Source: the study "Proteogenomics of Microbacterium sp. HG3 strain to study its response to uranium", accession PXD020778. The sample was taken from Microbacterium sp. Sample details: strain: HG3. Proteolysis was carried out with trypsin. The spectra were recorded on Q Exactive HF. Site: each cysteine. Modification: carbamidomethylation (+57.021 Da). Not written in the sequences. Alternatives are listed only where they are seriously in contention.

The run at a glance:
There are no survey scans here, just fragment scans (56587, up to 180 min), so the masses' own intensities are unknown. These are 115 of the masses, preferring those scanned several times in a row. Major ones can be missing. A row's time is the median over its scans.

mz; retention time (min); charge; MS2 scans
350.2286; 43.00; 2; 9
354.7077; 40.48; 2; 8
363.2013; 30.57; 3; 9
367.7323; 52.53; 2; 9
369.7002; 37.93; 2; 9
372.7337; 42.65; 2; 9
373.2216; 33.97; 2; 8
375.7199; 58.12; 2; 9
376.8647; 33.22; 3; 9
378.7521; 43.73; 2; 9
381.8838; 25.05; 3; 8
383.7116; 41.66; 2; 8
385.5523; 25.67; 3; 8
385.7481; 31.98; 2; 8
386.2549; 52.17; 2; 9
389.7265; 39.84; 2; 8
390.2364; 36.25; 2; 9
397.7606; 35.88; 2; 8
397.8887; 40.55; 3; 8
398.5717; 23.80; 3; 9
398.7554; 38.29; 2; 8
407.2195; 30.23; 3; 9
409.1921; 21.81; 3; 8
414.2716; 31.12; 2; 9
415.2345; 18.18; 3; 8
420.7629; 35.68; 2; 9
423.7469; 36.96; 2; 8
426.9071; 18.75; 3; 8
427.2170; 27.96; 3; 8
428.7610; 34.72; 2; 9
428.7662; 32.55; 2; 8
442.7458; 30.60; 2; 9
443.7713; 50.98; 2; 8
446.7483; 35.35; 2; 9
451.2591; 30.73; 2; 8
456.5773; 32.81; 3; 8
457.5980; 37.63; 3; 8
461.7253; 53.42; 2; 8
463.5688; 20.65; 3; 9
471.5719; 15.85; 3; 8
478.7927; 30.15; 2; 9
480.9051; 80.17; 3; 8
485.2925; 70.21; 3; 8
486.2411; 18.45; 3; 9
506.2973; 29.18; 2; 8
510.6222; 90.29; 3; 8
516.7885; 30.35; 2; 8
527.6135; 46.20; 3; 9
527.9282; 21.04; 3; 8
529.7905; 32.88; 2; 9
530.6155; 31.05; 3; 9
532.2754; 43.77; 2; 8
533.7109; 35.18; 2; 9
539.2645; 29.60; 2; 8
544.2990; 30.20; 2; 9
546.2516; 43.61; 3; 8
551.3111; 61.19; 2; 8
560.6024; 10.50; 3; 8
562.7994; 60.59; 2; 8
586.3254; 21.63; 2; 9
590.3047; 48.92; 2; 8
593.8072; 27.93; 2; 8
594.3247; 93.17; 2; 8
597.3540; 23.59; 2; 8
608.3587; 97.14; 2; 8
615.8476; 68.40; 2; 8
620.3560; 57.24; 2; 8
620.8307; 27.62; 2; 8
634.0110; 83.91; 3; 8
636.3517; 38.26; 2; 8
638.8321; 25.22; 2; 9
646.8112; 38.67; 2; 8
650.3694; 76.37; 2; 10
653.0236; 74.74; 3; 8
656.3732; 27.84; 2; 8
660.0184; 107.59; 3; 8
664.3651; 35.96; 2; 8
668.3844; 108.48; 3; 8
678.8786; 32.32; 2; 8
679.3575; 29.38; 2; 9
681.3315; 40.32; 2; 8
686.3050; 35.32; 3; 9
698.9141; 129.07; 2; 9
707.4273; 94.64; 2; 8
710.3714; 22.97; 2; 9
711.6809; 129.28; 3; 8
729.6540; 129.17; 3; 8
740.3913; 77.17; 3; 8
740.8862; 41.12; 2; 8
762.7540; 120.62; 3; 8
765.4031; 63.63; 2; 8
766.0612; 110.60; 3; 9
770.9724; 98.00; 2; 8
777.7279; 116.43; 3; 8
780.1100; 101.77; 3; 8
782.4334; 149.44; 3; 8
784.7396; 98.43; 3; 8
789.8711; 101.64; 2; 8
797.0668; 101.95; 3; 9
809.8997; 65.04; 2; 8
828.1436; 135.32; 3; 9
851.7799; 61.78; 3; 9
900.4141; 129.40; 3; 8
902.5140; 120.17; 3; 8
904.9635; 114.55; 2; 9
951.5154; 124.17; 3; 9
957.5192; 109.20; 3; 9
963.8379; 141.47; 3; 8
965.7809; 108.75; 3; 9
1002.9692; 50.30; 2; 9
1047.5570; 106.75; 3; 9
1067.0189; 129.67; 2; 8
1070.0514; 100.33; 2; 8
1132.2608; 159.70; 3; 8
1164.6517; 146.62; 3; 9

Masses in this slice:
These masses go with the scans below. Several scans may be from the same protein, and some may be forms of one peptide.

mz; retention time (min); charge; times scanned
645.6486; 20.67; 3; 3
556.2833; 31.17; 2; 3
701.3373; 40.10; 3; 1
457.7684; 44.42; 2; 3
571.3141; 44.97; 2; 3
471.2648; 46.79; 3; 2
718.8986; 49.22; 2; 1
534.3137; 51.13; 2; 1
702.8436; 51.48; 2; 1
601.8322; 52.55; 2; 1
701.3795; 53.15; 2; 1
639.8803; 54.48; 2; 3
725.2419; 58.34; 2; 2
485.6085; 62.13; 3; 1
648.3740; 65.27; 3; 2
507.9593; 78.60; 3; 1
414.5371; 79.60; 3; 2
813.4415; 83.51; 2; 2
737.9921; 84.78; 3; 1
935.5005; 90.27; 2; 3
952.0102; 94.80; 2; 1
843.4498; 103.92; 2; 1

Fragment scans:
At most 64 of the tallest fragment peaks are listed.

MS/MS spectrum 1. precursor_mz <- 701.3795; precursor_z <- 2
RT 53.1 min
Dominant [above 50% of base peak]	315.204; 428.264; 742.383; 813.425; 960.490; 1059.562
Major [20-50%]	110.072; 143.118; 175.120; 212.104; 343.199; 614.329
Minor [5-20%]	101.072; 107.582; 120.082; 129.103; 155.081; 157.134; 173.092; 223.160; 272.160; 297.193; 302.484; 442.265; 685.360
Interpretation: ATGIVFAGAGEPGVR
How sure: very high, 99%
Labelled peaks:
  120.082 imm(F)
  155.081 b2-H2O+
  173.092 b2+
  175.120 y1+
  212.104 b3-H2O+
  272.160 internal-TGI
  315.204 a4+
  343.199 b4+
  428.264 y4+
  442.265 b5+
  614.329 y6+
  685.360 y7+
  742.383 y8+
  813.425 y9+
  960.490 y10+
  1059.562 y11+

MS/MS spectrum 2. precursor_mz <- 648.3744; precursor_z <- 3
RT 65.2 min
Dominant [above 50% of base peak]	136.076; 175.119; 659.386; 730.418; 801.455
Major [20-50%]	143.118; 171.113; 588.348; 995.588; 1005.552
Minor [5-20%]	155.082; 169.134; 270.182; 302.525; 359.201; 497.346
Interpretation: VAVKVPATTAGFAAASNLVR
How sure: very high, 99%
Labelled peaks:
  143.118 a2+
  171.113 b2+
  175.119 y1+
  270.182 b3+
  497.346 b5+
  588.348 y5+
  659.386 y6+
  730.418 y7+
  801.455 y8+
  995.588 b11+
  1005.552 y10+

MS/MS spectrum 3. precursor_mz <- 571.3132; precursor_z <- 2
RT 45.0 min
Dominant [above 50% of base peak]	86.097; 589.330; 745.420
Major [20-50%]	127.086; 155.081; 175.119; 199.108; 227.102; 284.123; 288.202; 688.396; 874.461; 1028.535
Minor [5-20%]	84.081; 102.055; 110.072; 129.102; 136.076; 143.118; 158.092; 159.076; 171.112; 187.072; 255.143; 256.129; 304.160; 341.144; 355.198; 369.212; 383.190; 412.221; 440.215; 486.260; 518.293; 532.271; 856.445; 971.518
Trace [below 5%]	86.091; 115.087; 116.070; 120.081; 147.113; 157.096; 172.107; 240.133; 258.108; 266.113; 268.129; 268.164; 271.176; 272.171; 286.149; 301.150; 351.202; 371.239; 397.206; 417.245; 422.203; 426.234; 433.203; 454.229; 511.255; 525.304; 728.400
Interpretation: IGPEGVATELR
How sure: very high, 99%
Labelled peaks:
  86.097 imm(L/I)
  102.055 imm(E)
  127.086 internal-GP-CO
  129.102 internal-GV-CO
  143.118 a2+
  155.081 internal-GP
  157.096 internal-GV
  158.092 y1-NH3+
  159.076 internal-EG-CO
  171.112 b2+
  175.119 y1+
  187.072 internal-EG
  199.108 internal-PE-CO
  227.102 internal-PE
  266.113 internal-GPE-H2O
  268.164 b3+
  271.176 y2-NH3+
  284.123 internal-GPE
  288.202 y2+
  341.144 internal-GPEG
  369.212 a4+
  383.190 internal-PEGV
  397.206 b4+
  417.245 y3+
  426.234 a5+
  454.229 b5+
  486.260 y9++
  518.293 y4+
  589.330 y5+
  688.396 y6+
  728.400 y7-NH3+
  745.420 y7+
  856.445 y8-H2O+
  874.461 y8+
  971.518 y9+
  1028.535 y10+

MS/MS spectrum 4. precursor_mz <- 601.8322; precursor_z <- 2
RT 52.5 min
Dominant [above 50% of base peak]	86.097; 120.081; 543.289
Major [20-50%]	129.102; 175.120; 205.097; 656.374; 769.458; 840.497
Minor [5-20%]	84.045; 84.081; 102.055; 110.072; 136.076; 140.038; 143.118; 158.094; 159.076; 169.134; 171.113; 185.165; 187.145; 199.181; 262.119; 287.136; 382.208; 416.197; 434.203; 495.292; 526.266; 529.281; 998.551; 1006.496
Interpretation: FGGTALIPAAER
How sure: very high, 99%
Labelled peaks:
  84.045 imm(E-H2O)
  86.097 imm(L/I)
  102.055 imm(E)
  120.081 imm(F)
  158.094 y1-NH3+
  159.076 internal-GT
  175.120 y1+
  205.097 b2+
  262.119 b3+
  287.136 y2-NH3+
  416.197 b5-H2O+
  434.203 b5+
  526.266 y5-NH3+
  529.281 b6-H2O+
  543.289 y5+
  656.374 y6+
  769.458 y7+
  840.497 y8+

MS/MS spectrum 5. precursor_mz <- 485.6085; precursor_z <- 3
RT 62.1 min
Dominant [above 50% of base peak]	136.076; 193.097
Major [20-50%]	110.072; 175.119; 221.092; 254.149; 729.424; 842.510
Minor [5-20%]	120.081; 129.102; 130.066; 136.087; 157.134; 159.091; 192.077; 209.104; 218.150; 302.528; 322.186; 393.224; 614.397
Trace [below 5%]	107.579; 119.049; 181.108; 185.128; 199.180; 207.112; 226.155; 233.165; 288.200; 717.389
Interpretation: GYAIAHLDGGVILR
How sure: high, 90%
Source protein: Exodeoxyribonuclease 7 large subunit (xseA, A0AAJ5SI51, Microbacterium maritypicum)
Labelled peaks:
  110.072 imm(H)
  136.076 imm(Y)
  157.134 internal-AI-CO
  175.119 y1+
  181.108 internal-AH-CO
  185.128 internal-AI
  193.097 a2+
  209.104 internal-AH
  221.092 b2+
  288.200 y2+
  322.186 internal-IAH
  393.224 internal-AIAH
  614.397 y6+
  729.424 y7+
  842.510 y8+

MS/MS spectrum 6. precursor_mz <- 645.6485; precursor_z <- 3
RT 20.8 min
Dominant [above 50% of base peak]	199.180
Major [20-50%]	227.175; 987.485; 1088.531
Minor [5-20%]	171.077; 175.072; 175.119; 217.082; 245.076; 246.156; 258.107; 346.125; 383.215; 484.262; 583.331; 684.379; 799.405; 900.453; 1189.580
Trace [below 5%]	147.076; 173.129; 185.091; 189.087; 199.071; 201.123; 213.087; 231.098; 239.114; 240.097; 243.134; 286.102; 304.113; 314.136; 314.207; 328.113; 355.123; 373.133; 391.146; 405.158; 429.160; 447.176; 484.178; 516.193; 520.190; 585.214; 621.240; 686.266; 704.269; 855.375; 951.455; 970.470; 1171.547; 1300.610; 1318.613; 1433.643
Interpretation: LISSTDETTSTDTVTHAR
How sure: very high, 99%
Labelled peaks:
  147.076 internal-SS-CO
  171.077 internal-ST-H2O
  173.129 internal-IS-CO
  175.072 internal-SS
  175.119 y1+
  189.087 internal-ST
  199.071 internal-TD-H2O
  199.180 a2+
  201.123 internal-IS
  213.087 internal-ET-H2O
  217.082 internal-TD
  227.175 b2+
  231.098 internal-ET
  239.114 internal-TH
  245.076 internal-DE
  246.156 y2+
  286.102 internal-STD-H2O
  304.113 internal-STD
  314.207 b3+
  328.113 internal-TDE-H2O
  346.125 internal-TDE
  383.215 y3+
  391.146 internal-SSTD
  484.262 y4+
  583.331 y5+
  684.379 y6+
  799.405 y7+
  900.453 y8+
  987.485 y9+
  1088.531 y10+
  1189.580 y11+
  1300.610 y12-H2O+
  1318.613 y12+
  1433.643 y13+

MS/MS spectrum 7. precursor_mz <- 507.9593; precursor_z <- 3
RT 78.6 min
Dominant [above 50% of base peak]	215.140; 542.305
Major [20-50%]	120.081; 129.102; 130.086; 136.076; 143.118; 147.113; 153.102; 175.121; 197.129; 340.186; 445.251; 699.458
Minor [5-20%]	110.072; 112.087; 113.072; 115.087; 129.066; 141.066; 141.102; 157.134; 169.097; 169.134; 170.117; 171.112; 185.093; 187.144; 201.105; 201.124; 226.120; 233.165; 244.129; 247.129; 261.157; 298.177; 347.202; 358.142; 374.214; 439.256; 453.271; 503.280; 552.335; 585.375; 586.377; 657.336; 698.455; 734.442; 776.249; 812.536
Interpretation: VPLELVTIDPAAQR
How sure: very high, 99%
Labelled peaks:
  112.087 imm(R-NH3)
  169.134 a2+
  175.121 y1+
  197.129 b2+
  340.186 internal-PLE
  374.214 y3+
  439.256 b4+
  445.251 y4+
  453.271 internal-PLEL
  542.305 y5+
  552.335 b5+
  657.336 y6+
  734.442 b7-H2O+

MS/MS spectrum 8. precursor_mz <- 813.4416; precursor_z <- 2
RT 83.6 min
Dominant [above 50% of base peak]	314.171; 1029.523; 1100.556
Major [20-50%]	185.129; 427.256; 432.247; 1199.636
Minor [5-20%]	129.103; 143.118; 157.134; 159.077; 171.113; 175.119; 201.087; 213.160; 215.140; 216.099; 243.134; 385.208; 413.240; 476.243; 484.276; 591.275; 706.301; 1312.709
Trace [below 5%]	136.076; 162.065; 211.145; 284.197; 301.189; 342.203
Interpretation: LAELVAPLIDDETAR
How sure: very high, 99%
Labelled peaks:
  143.118 internal-VA-CO
  157.134 a2+
  171.113 internal-VA
  175.119 y1+
  185.129 b2+
  201.087 internal-AE
  211.145 internal-PL
  213.160 internal-LV
  215.140 internal-EL-CO
  243.134 internal-EL
  284.197 internal-LVA
  314.171 b3+
  342.203 internal-ELV
  413.240 internal-AELV
  427.256 b4+
  476.243 y4+
  591.275 y5+
  706.301 y6+
  1029.523 y9+
  1100.556 y10+
  1199.636 y11+
  1312.709 y12+

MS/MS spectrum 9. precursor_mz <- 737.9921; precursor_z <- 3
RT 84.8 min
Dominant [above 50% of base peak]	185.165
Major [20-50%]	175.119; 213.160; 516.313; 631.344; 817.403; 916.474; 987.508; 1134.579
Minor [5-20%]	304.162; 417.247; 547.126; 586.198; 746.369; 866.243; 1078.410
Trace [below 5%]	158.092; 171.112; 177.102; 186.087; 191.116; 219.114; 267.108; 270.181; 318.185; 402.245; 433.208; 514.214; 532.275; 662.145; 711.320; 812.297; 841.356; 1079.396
Interpretation: none found

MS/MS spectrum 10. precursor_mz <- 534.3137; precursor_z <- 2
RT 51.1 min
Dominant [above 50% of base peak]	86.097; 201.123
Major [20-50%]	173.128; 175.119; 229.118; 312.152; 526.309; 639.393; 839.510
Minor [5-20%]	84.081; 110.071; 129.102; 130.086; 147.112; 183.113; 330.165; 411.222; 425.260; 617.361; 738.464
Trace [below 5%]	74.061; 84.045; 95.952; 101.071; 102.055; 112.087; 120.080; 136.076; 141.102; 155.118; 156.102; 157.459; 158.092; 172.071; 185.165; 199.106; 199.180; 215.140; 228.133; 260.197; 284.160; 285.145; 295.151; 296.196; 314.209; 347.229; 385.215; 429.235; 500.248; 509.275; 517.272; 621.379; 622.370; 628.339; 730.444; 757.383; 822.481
Interpretation: DITVLTLHR
How sure: very high, 99%
Source protein: RimK family alpha-L-glutamate ligase (NMQ05_08345, A0ACD4BB04, Microbacterium maritypicum)
Labelled peaks:
  74.061 imm(T)
  86.097 imm(L/I)
  110.071 imm(H)
  112.087 imm(R-NH3)
  158.092 y1-NH3+
  175.119 y1+
  201.123 a2+
  215.140 internal-IT
  229.118 b2+
  295.151 y2-NH3+
  296.196 internal-ITV-H2O
  312.152 b3-H2O+
  314.209 internal-ITV
  330.165 b3+
  411.222 b4-H2O+
  425.260 y3+
  429.235 b4+
  526.309 y4+
  621.379 y5-H2O+
  622.370 y5-NH3+
  639.393 y5+
  738.464 y6+
  822.481 y7-NH3+
  839.510 y7+
Probable co-eluting peptide: DRLDKELIGNVSLK (3+), giving y1+ 147.112, y2+ 260.197, y3+ 347.229, b4+ 500.248, y6+ 617.361, b5+ 628.339, y7+ 730.444, b6+ 757.383

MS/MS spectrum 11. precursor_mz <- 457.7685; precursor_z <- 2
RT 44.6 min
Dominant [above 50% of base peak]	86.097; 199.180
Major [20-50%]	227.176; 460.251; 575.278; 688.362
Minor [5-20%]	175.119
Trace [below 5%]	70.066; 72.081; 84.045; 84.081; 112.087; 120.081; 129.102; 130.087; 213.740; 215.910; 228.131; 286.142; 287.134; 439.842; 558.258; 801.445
Interpretation: LLIDGVER
How sure: high, 90%
Source protein: DUF4097 domain-containing protein (F6W70_11815, A0AAD3X0Q0, Microbacterium maritypicum)
Labelled peaks:
  72.081 imm(V)
  84.045 imm(E-H2O)
  86.097 imm(L/I)
  112.087 imm(R-NH3)
  175.119 y1+
  199.180 a2+
  227.176 b2+
  286.142 internal-IDG
  287.134 y2-NH3+
  460.251 y4+
  575.278 y5+
  688.362 y6+
  801.445 y7+

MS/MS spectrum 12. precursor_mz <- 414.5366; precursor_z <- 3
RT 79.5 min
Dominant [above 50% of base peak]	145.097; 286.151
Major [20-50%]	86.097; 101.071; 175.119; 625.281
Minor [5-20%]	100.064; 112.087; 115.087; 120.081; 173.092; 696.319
Interpretation: REGLDEETHR
How sure: very low, 30%
Labelled peaks:
  86.097 imm(L/I)
  112.087 imm(R-NH3)
  175.119 y1+
  286.151 b2+

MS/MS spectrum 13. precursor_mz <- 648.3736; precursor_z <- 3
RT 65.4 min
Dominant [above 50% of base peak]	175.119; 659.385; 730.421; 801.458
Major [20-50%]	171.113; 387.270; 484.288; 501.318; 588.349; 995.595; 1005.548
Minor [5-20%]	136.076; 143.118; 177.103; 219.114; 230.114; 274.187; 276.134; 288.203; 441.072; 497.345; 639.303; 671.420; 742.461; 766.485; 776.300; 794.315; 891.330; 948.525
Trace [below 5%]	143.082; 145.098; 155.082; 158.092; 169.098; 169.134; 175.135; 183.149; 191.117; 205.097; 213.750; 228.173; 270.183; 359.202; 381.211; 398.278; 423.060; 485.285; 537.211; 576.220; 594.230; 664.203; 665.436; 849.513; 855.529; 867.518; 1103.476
The same precursor as scan 2 and at about the same time. Shared peaks include that scan's b5+, b11+, y1+, y5+, y6+, y7+, y8+ and y10+.
Interpretation: VAVKVPATTAGFAAASNLVR
How sure: very high, 99%
Labelled peaks:
  143.082 internal-AA
  143.118 a2+
  158.092 y1-NH3+
  169.098 internal-PA
  171.113 b2+
  175.119 y1+
  177.103 internal-GF-CO
  191.117 internal-FA-CO
  205.097 internal-GF
  219.114 internal-FA
  228.173 internal-VK
  230.114 internal-TAG
  270.183 b3+
  274.187 y2+
  276.134 internal-AGF
  387.270 y3+
  398.278 b4+
  484.288 y4-NH3+
  497.345 b5+
  501.318 y4+
  588.349 y5+
  659.385 y6+
  665.436 b7+
  730.421 y7+
  766.485 b8+
  801.458 y8+
  849.513 b9-H2O+
  948.525 y9+
  995.595 b11+
  1005.548 y10+

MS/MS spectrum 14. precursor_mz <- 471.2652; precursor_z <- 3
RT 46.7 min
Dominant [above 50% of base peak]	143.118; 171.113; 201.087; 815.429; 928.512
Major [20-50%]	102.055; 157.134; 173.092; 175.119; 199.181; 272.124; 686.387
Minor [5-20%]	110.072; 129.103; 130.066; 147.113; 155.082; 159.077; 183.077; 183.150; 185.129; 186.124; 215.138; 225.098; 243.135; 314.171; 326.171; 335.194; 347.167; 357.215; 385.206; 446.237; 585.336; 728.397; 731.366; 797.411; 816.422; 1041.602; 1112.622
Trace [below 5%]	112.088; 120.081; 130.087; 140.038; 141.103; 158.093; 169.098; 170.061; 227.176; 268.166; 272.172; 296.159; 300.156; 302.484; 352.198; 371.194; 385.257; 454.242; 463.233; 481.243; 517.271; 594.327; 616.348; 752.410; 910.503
Interpretation: VAEAIIETLHSTK
How sure: very high, 99%
Source protein: RimK family alpha-L-glutamate ligase (NMQ05_08345, A0ACD4BB04, Microbacterium maritypicum)
Labelled peaks:
  102.055 imm(E)
  110.072 imm(H)
  129.103 y1-H2O+
  130.087 y1-NH3+
  143.118 a2+
  147.113 y1+
  157.134 internal-AI-CO
  171.113 b2+
  173.092 internal-AE-CO
  183.077 internal-AE-H2O
  185.129 internal-AI
  199.181 internal-II-CO
  201.087 internal-AE
  215.138 internal-TL
  225.098 internal-HS
  227.176 internal-II
  243.135 internal-IE
  272.124 internal-AEA
  296.159 internal-EAI-H2O
  300.156 b3+
  314.171 internal-EAI
  335.194 y3+
  352.198 internal-TLH
  371.194 b4+
  385.206 internal-AEAI
  454.242 y4-H2O+
  481.243 internal-ETLH
  585.336 y5+
  686.387 y6+
  797.411 y7-H2O+
  815.429 y7+
  910.503 y8-H2O+
  928.512 y8+
  1041.602 y9+
  1112.622 y10+

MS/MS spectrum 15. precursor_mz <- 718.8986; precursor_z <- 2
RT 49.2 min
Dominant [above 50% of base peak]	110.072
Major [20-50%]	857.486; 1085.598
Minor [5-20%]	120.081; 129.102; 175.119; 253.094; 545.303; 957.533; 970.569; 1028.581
Interpretation: LTHDIAQLEQLR
How sure: moderate, 65%
Also possible: ITHDIAQLEQLR (very low, 20%)
Leucine and isoleucine cannot be told apart here.
Source protein: Exodeoxyribonuclease 7 large subunit (xseA, A0AAJ5SI51, Microbacterium maritypicum)
Labelled peaks, assuming the first:
  110.072 imm(H)
  175.119 y1+
  253.094 internal-HD
  545.303 y4+
  857.486 y7+
  970.569 y8+
  1085.598 y9+

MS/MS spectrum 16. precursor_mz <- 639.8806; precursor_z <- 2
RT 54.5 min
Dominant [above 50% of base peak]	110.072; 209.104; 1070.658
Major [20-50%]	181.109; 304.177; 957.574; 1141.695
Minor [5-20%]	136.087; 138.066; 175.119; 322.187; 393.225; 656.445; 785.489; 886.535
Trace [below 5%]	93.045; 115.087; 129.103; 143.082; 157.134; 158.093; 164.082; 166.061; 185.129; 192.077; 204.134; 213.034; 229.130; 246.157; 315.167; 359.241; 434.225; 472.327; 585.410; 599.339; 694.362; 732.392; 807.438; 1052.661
Interpretation: HAIATEALLLAR
How sure: very high, 99%
Labelled peaks:
  110.072 imm(H)
  157.134 internal-AI-CO
  158.093 y1-NH3+
  175.119 y1+
  181.109 a2+
  185.129 internal-AI
  209.104 b2+
  229.130 y2-NH3+
  246.157 y2+
  304.177 b3-H2O+
  322.187 b3+
  359.241 y3+
  393.225 b4+
  472.327 y4+
  585.410 y5+
  656.445 y6+
  785.489 y7+
  807.438 b8+
  886.535 y8+
  957.574 y9+
  1070.658 y10+
  1141.695 y11+

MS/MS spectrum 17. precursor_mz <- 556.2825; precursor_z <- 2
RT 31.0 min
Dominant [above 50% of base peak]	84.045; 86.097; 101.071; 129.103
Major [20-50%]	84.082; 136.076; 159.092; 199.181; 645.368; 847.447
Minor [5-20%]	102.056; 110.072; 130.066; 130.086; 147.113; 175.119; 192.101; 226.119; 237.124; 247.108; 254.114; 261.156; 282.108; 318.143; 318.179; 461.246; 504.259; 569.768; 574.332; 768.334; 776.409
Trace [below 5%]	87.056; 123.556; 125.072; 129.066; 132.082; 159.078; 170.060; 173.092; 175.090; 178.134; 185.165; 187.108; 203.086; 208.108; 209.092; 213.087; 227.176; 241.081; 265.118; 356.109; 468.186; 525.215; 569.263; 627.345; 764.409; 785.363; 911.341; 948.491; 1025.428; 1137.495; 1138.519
Interpretation: YTAMALSQAR
How sure: very high, 99%
Labelled peaks:
  84.045 imm(Q-NH3)
  86.097 imm(L/I)
  101.071 imm(Q)
  136.076 imm(Y)
  175.119 y1+
  237.124 a2+
  247.108 b2-H2O+
  265.118 b2+
  318.143 b3-H2O+
  461.246 y4+
  574.332 y5+
  645.368 y6+
  776.409 y7+
  847.447 y8+
  948.491 y9+

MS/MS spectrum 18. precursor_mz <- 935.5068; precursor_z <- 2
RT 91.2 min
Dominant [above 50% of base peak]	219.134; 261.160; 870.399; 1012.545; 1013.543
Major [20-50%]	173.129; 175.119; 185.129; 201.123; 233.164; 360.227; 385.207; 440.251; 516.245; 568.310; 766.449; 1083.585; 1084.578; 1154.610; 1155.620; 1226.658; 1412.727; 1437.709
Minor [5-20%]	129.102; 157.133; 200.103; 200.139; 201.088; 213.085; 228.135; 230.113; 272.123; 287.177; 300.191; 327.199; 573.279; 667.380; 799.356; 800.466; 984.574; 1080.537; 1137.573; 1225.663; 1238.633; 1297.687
Interpretation: FLVVDAAAAPDAIAEQIR
How sure: high, 90%
Labelled peaks:
  175.119 y1+
  233.164 a2+
  261.160 b2+
  360.227 b3+
  385.207 internal-VVDA
  800.466 y7+
  1012.545 y9+
  1013.543 y9+ iso1
  1083.585 y10+
  1137.573 y11-NH3+
  1154.610 y11+
  1225.663 y12+

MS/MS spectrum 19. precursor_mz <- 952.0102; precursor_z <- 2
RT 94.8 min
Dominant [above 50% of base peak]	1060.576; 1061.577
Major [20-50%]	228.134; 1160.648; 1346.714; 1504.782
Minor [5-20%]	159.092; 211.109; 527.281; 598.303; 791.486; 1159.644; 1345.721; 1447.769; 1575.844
Interpretation: VQTAGTWVPGDFIVVASR
How sure: high, 90%
Labelled peaks:
  159.092 imm(W)
  211.109 b2-NH3+
  228.134 b2+
  1060.576 y10+
  1061.577 y10+ iso1
  1159.644 y11+
  1345.721 y12+

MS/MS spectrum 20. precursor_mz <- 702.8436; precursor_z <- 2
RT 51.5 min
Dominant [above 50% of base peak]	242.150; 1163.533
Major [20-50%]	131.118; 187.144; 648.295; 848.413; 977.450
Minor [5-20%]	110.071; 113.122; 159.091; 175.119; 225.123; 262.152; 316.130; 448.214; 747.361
Interpretation: IQWETVAEGESR
How sure: very high, 99%
Labelled peaks:
  159.091 imm(W)
  175.119 y1+
  225.123 b2-NH3+
  242.150 b2+
  262.152 y2+
  316.130 internal-WE
  448.214 y4+
  648.295 y6+
  747.361 y7+
  848.413 y8+
  977.450 y9+
  1163.533 y10+

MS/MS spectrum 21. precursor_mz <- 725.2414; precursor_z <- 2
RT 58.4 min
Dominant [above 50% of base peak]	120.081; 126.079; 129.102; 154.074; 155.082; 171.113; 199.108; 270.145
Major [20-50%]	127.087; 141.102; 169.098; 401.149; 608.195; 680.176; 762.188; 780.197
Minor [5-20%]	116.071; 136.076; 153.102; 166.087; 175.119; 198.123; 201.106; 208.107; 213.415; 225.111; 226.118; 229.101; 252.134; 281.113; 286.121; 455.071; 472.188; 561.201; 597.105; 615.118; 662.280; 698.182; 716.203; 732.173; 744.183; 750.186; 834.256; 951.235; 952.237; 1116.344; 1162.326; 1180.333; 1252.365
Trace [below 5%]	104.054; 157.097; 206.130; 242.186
Interpretation: unidentified

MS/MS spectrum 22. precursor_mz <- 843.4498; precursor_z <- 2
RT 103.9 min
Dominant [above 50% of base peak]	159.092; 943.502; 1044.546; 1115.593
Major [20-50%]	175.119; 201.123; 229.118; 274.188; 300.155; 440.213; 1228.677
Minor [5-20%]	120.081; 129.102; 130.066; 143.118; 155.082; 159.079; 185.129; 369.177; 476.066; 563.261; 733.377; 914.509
Interpretation: DLASALATPIAVGEAMR
How sure: very high, 99%
Labelled peaks:
  175.119 y1+
  185.129 internal-LA
  201.123 a2+
  229.118 b2+
  300.155 b3+
  369.177 b4-H2O+
  440.213 b5-H2O+
  563.261 y5+
  943.502 y9+
  1044.546 y10+
  1115.593 y11+
  1228.677 y12+

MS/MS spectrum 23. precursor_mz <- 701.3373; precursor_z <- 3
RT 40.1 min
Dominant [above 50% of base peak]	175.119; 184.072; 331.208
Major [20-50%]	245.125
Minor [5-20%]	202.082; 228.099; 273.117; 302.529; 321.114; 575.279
Interpretation: GSGAASLQGMAPVREDEDGVR
How sure: high, 90%
Labelled peaks:
  175.119 y1+
  184.072 b3-H2O+
  202.082 b3+
  245.125 a4+
  273.117 b4+
  331.208 y3+
  575.279 y5+

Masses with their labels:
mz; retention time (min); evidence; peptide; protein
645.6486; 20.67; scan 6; LISSTDETTSTDTVTHAR; -
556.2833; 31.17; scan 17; YTAMALSQAR; -
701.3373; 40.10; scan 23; GSGAASLQGMAPVREDEDGVR; -
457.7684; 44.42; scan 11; LLIDGVER; DUF4097 domain-containing protein (A0AAD3X0Q0)
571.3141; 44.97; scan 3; IGPEGVATELR; -
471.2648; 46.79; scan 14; VAEAIIETLHSTK; RimK family alpha-L-glutamate ligase (A0ACD4BB04)
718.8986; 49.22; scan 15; LTHDIAQLEQLR (I or L uncertain); xseA
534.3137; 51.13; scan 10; DITVLTLHR; RimK family alpha-L-glutamate ligase (A0ACD4BB04)
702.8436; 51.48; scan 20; IQWETVAEGESR; -
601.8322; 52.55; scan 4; FGGTALIPAAER; -
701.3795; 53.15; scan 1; ATGIVFAGAGEPGVR; -
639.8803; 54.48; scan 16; HAIATEALLLAR; -
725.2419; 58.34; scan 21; unassigned; -
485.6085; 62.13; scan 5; GYAIAHLDGGVILR; xseA
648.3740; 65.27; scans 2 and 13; VAVKVPATTAGFAAASNLVR; -
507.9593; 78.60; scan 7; VPLELVTIDPAAQR; -
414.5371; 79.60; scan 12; REGLDEETHR (only a guess); -
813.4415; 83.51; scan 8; LAELVAPLIDDETAR; -
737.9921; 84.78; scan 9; unassigned; -
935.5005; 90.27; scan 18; FLVVDAAAAPDAIAEQIR; -
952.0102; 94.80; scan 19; VQTAGTWVPGDFIVVASR; -
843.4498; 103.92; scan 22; DLASALATPIAVGEAMR; -

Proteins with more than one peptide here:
- Scans 5 and 15: 2 peptides of Exodeoxyribonuclease 7 large subunit (xseA, A0AAJ5SI51, Microbacterium maritypicum). These scans cover residues 309-320 and 380-393 of its 425 residues.
- Scans 10 and 14: 2 peptides of RimK family alpha-L-glutamate ligase (NMQ05_08345, A0ACD4BB04, Microbacterium maritypicum). These scans cover residues 159-171 and 334-342 of its 395 residues.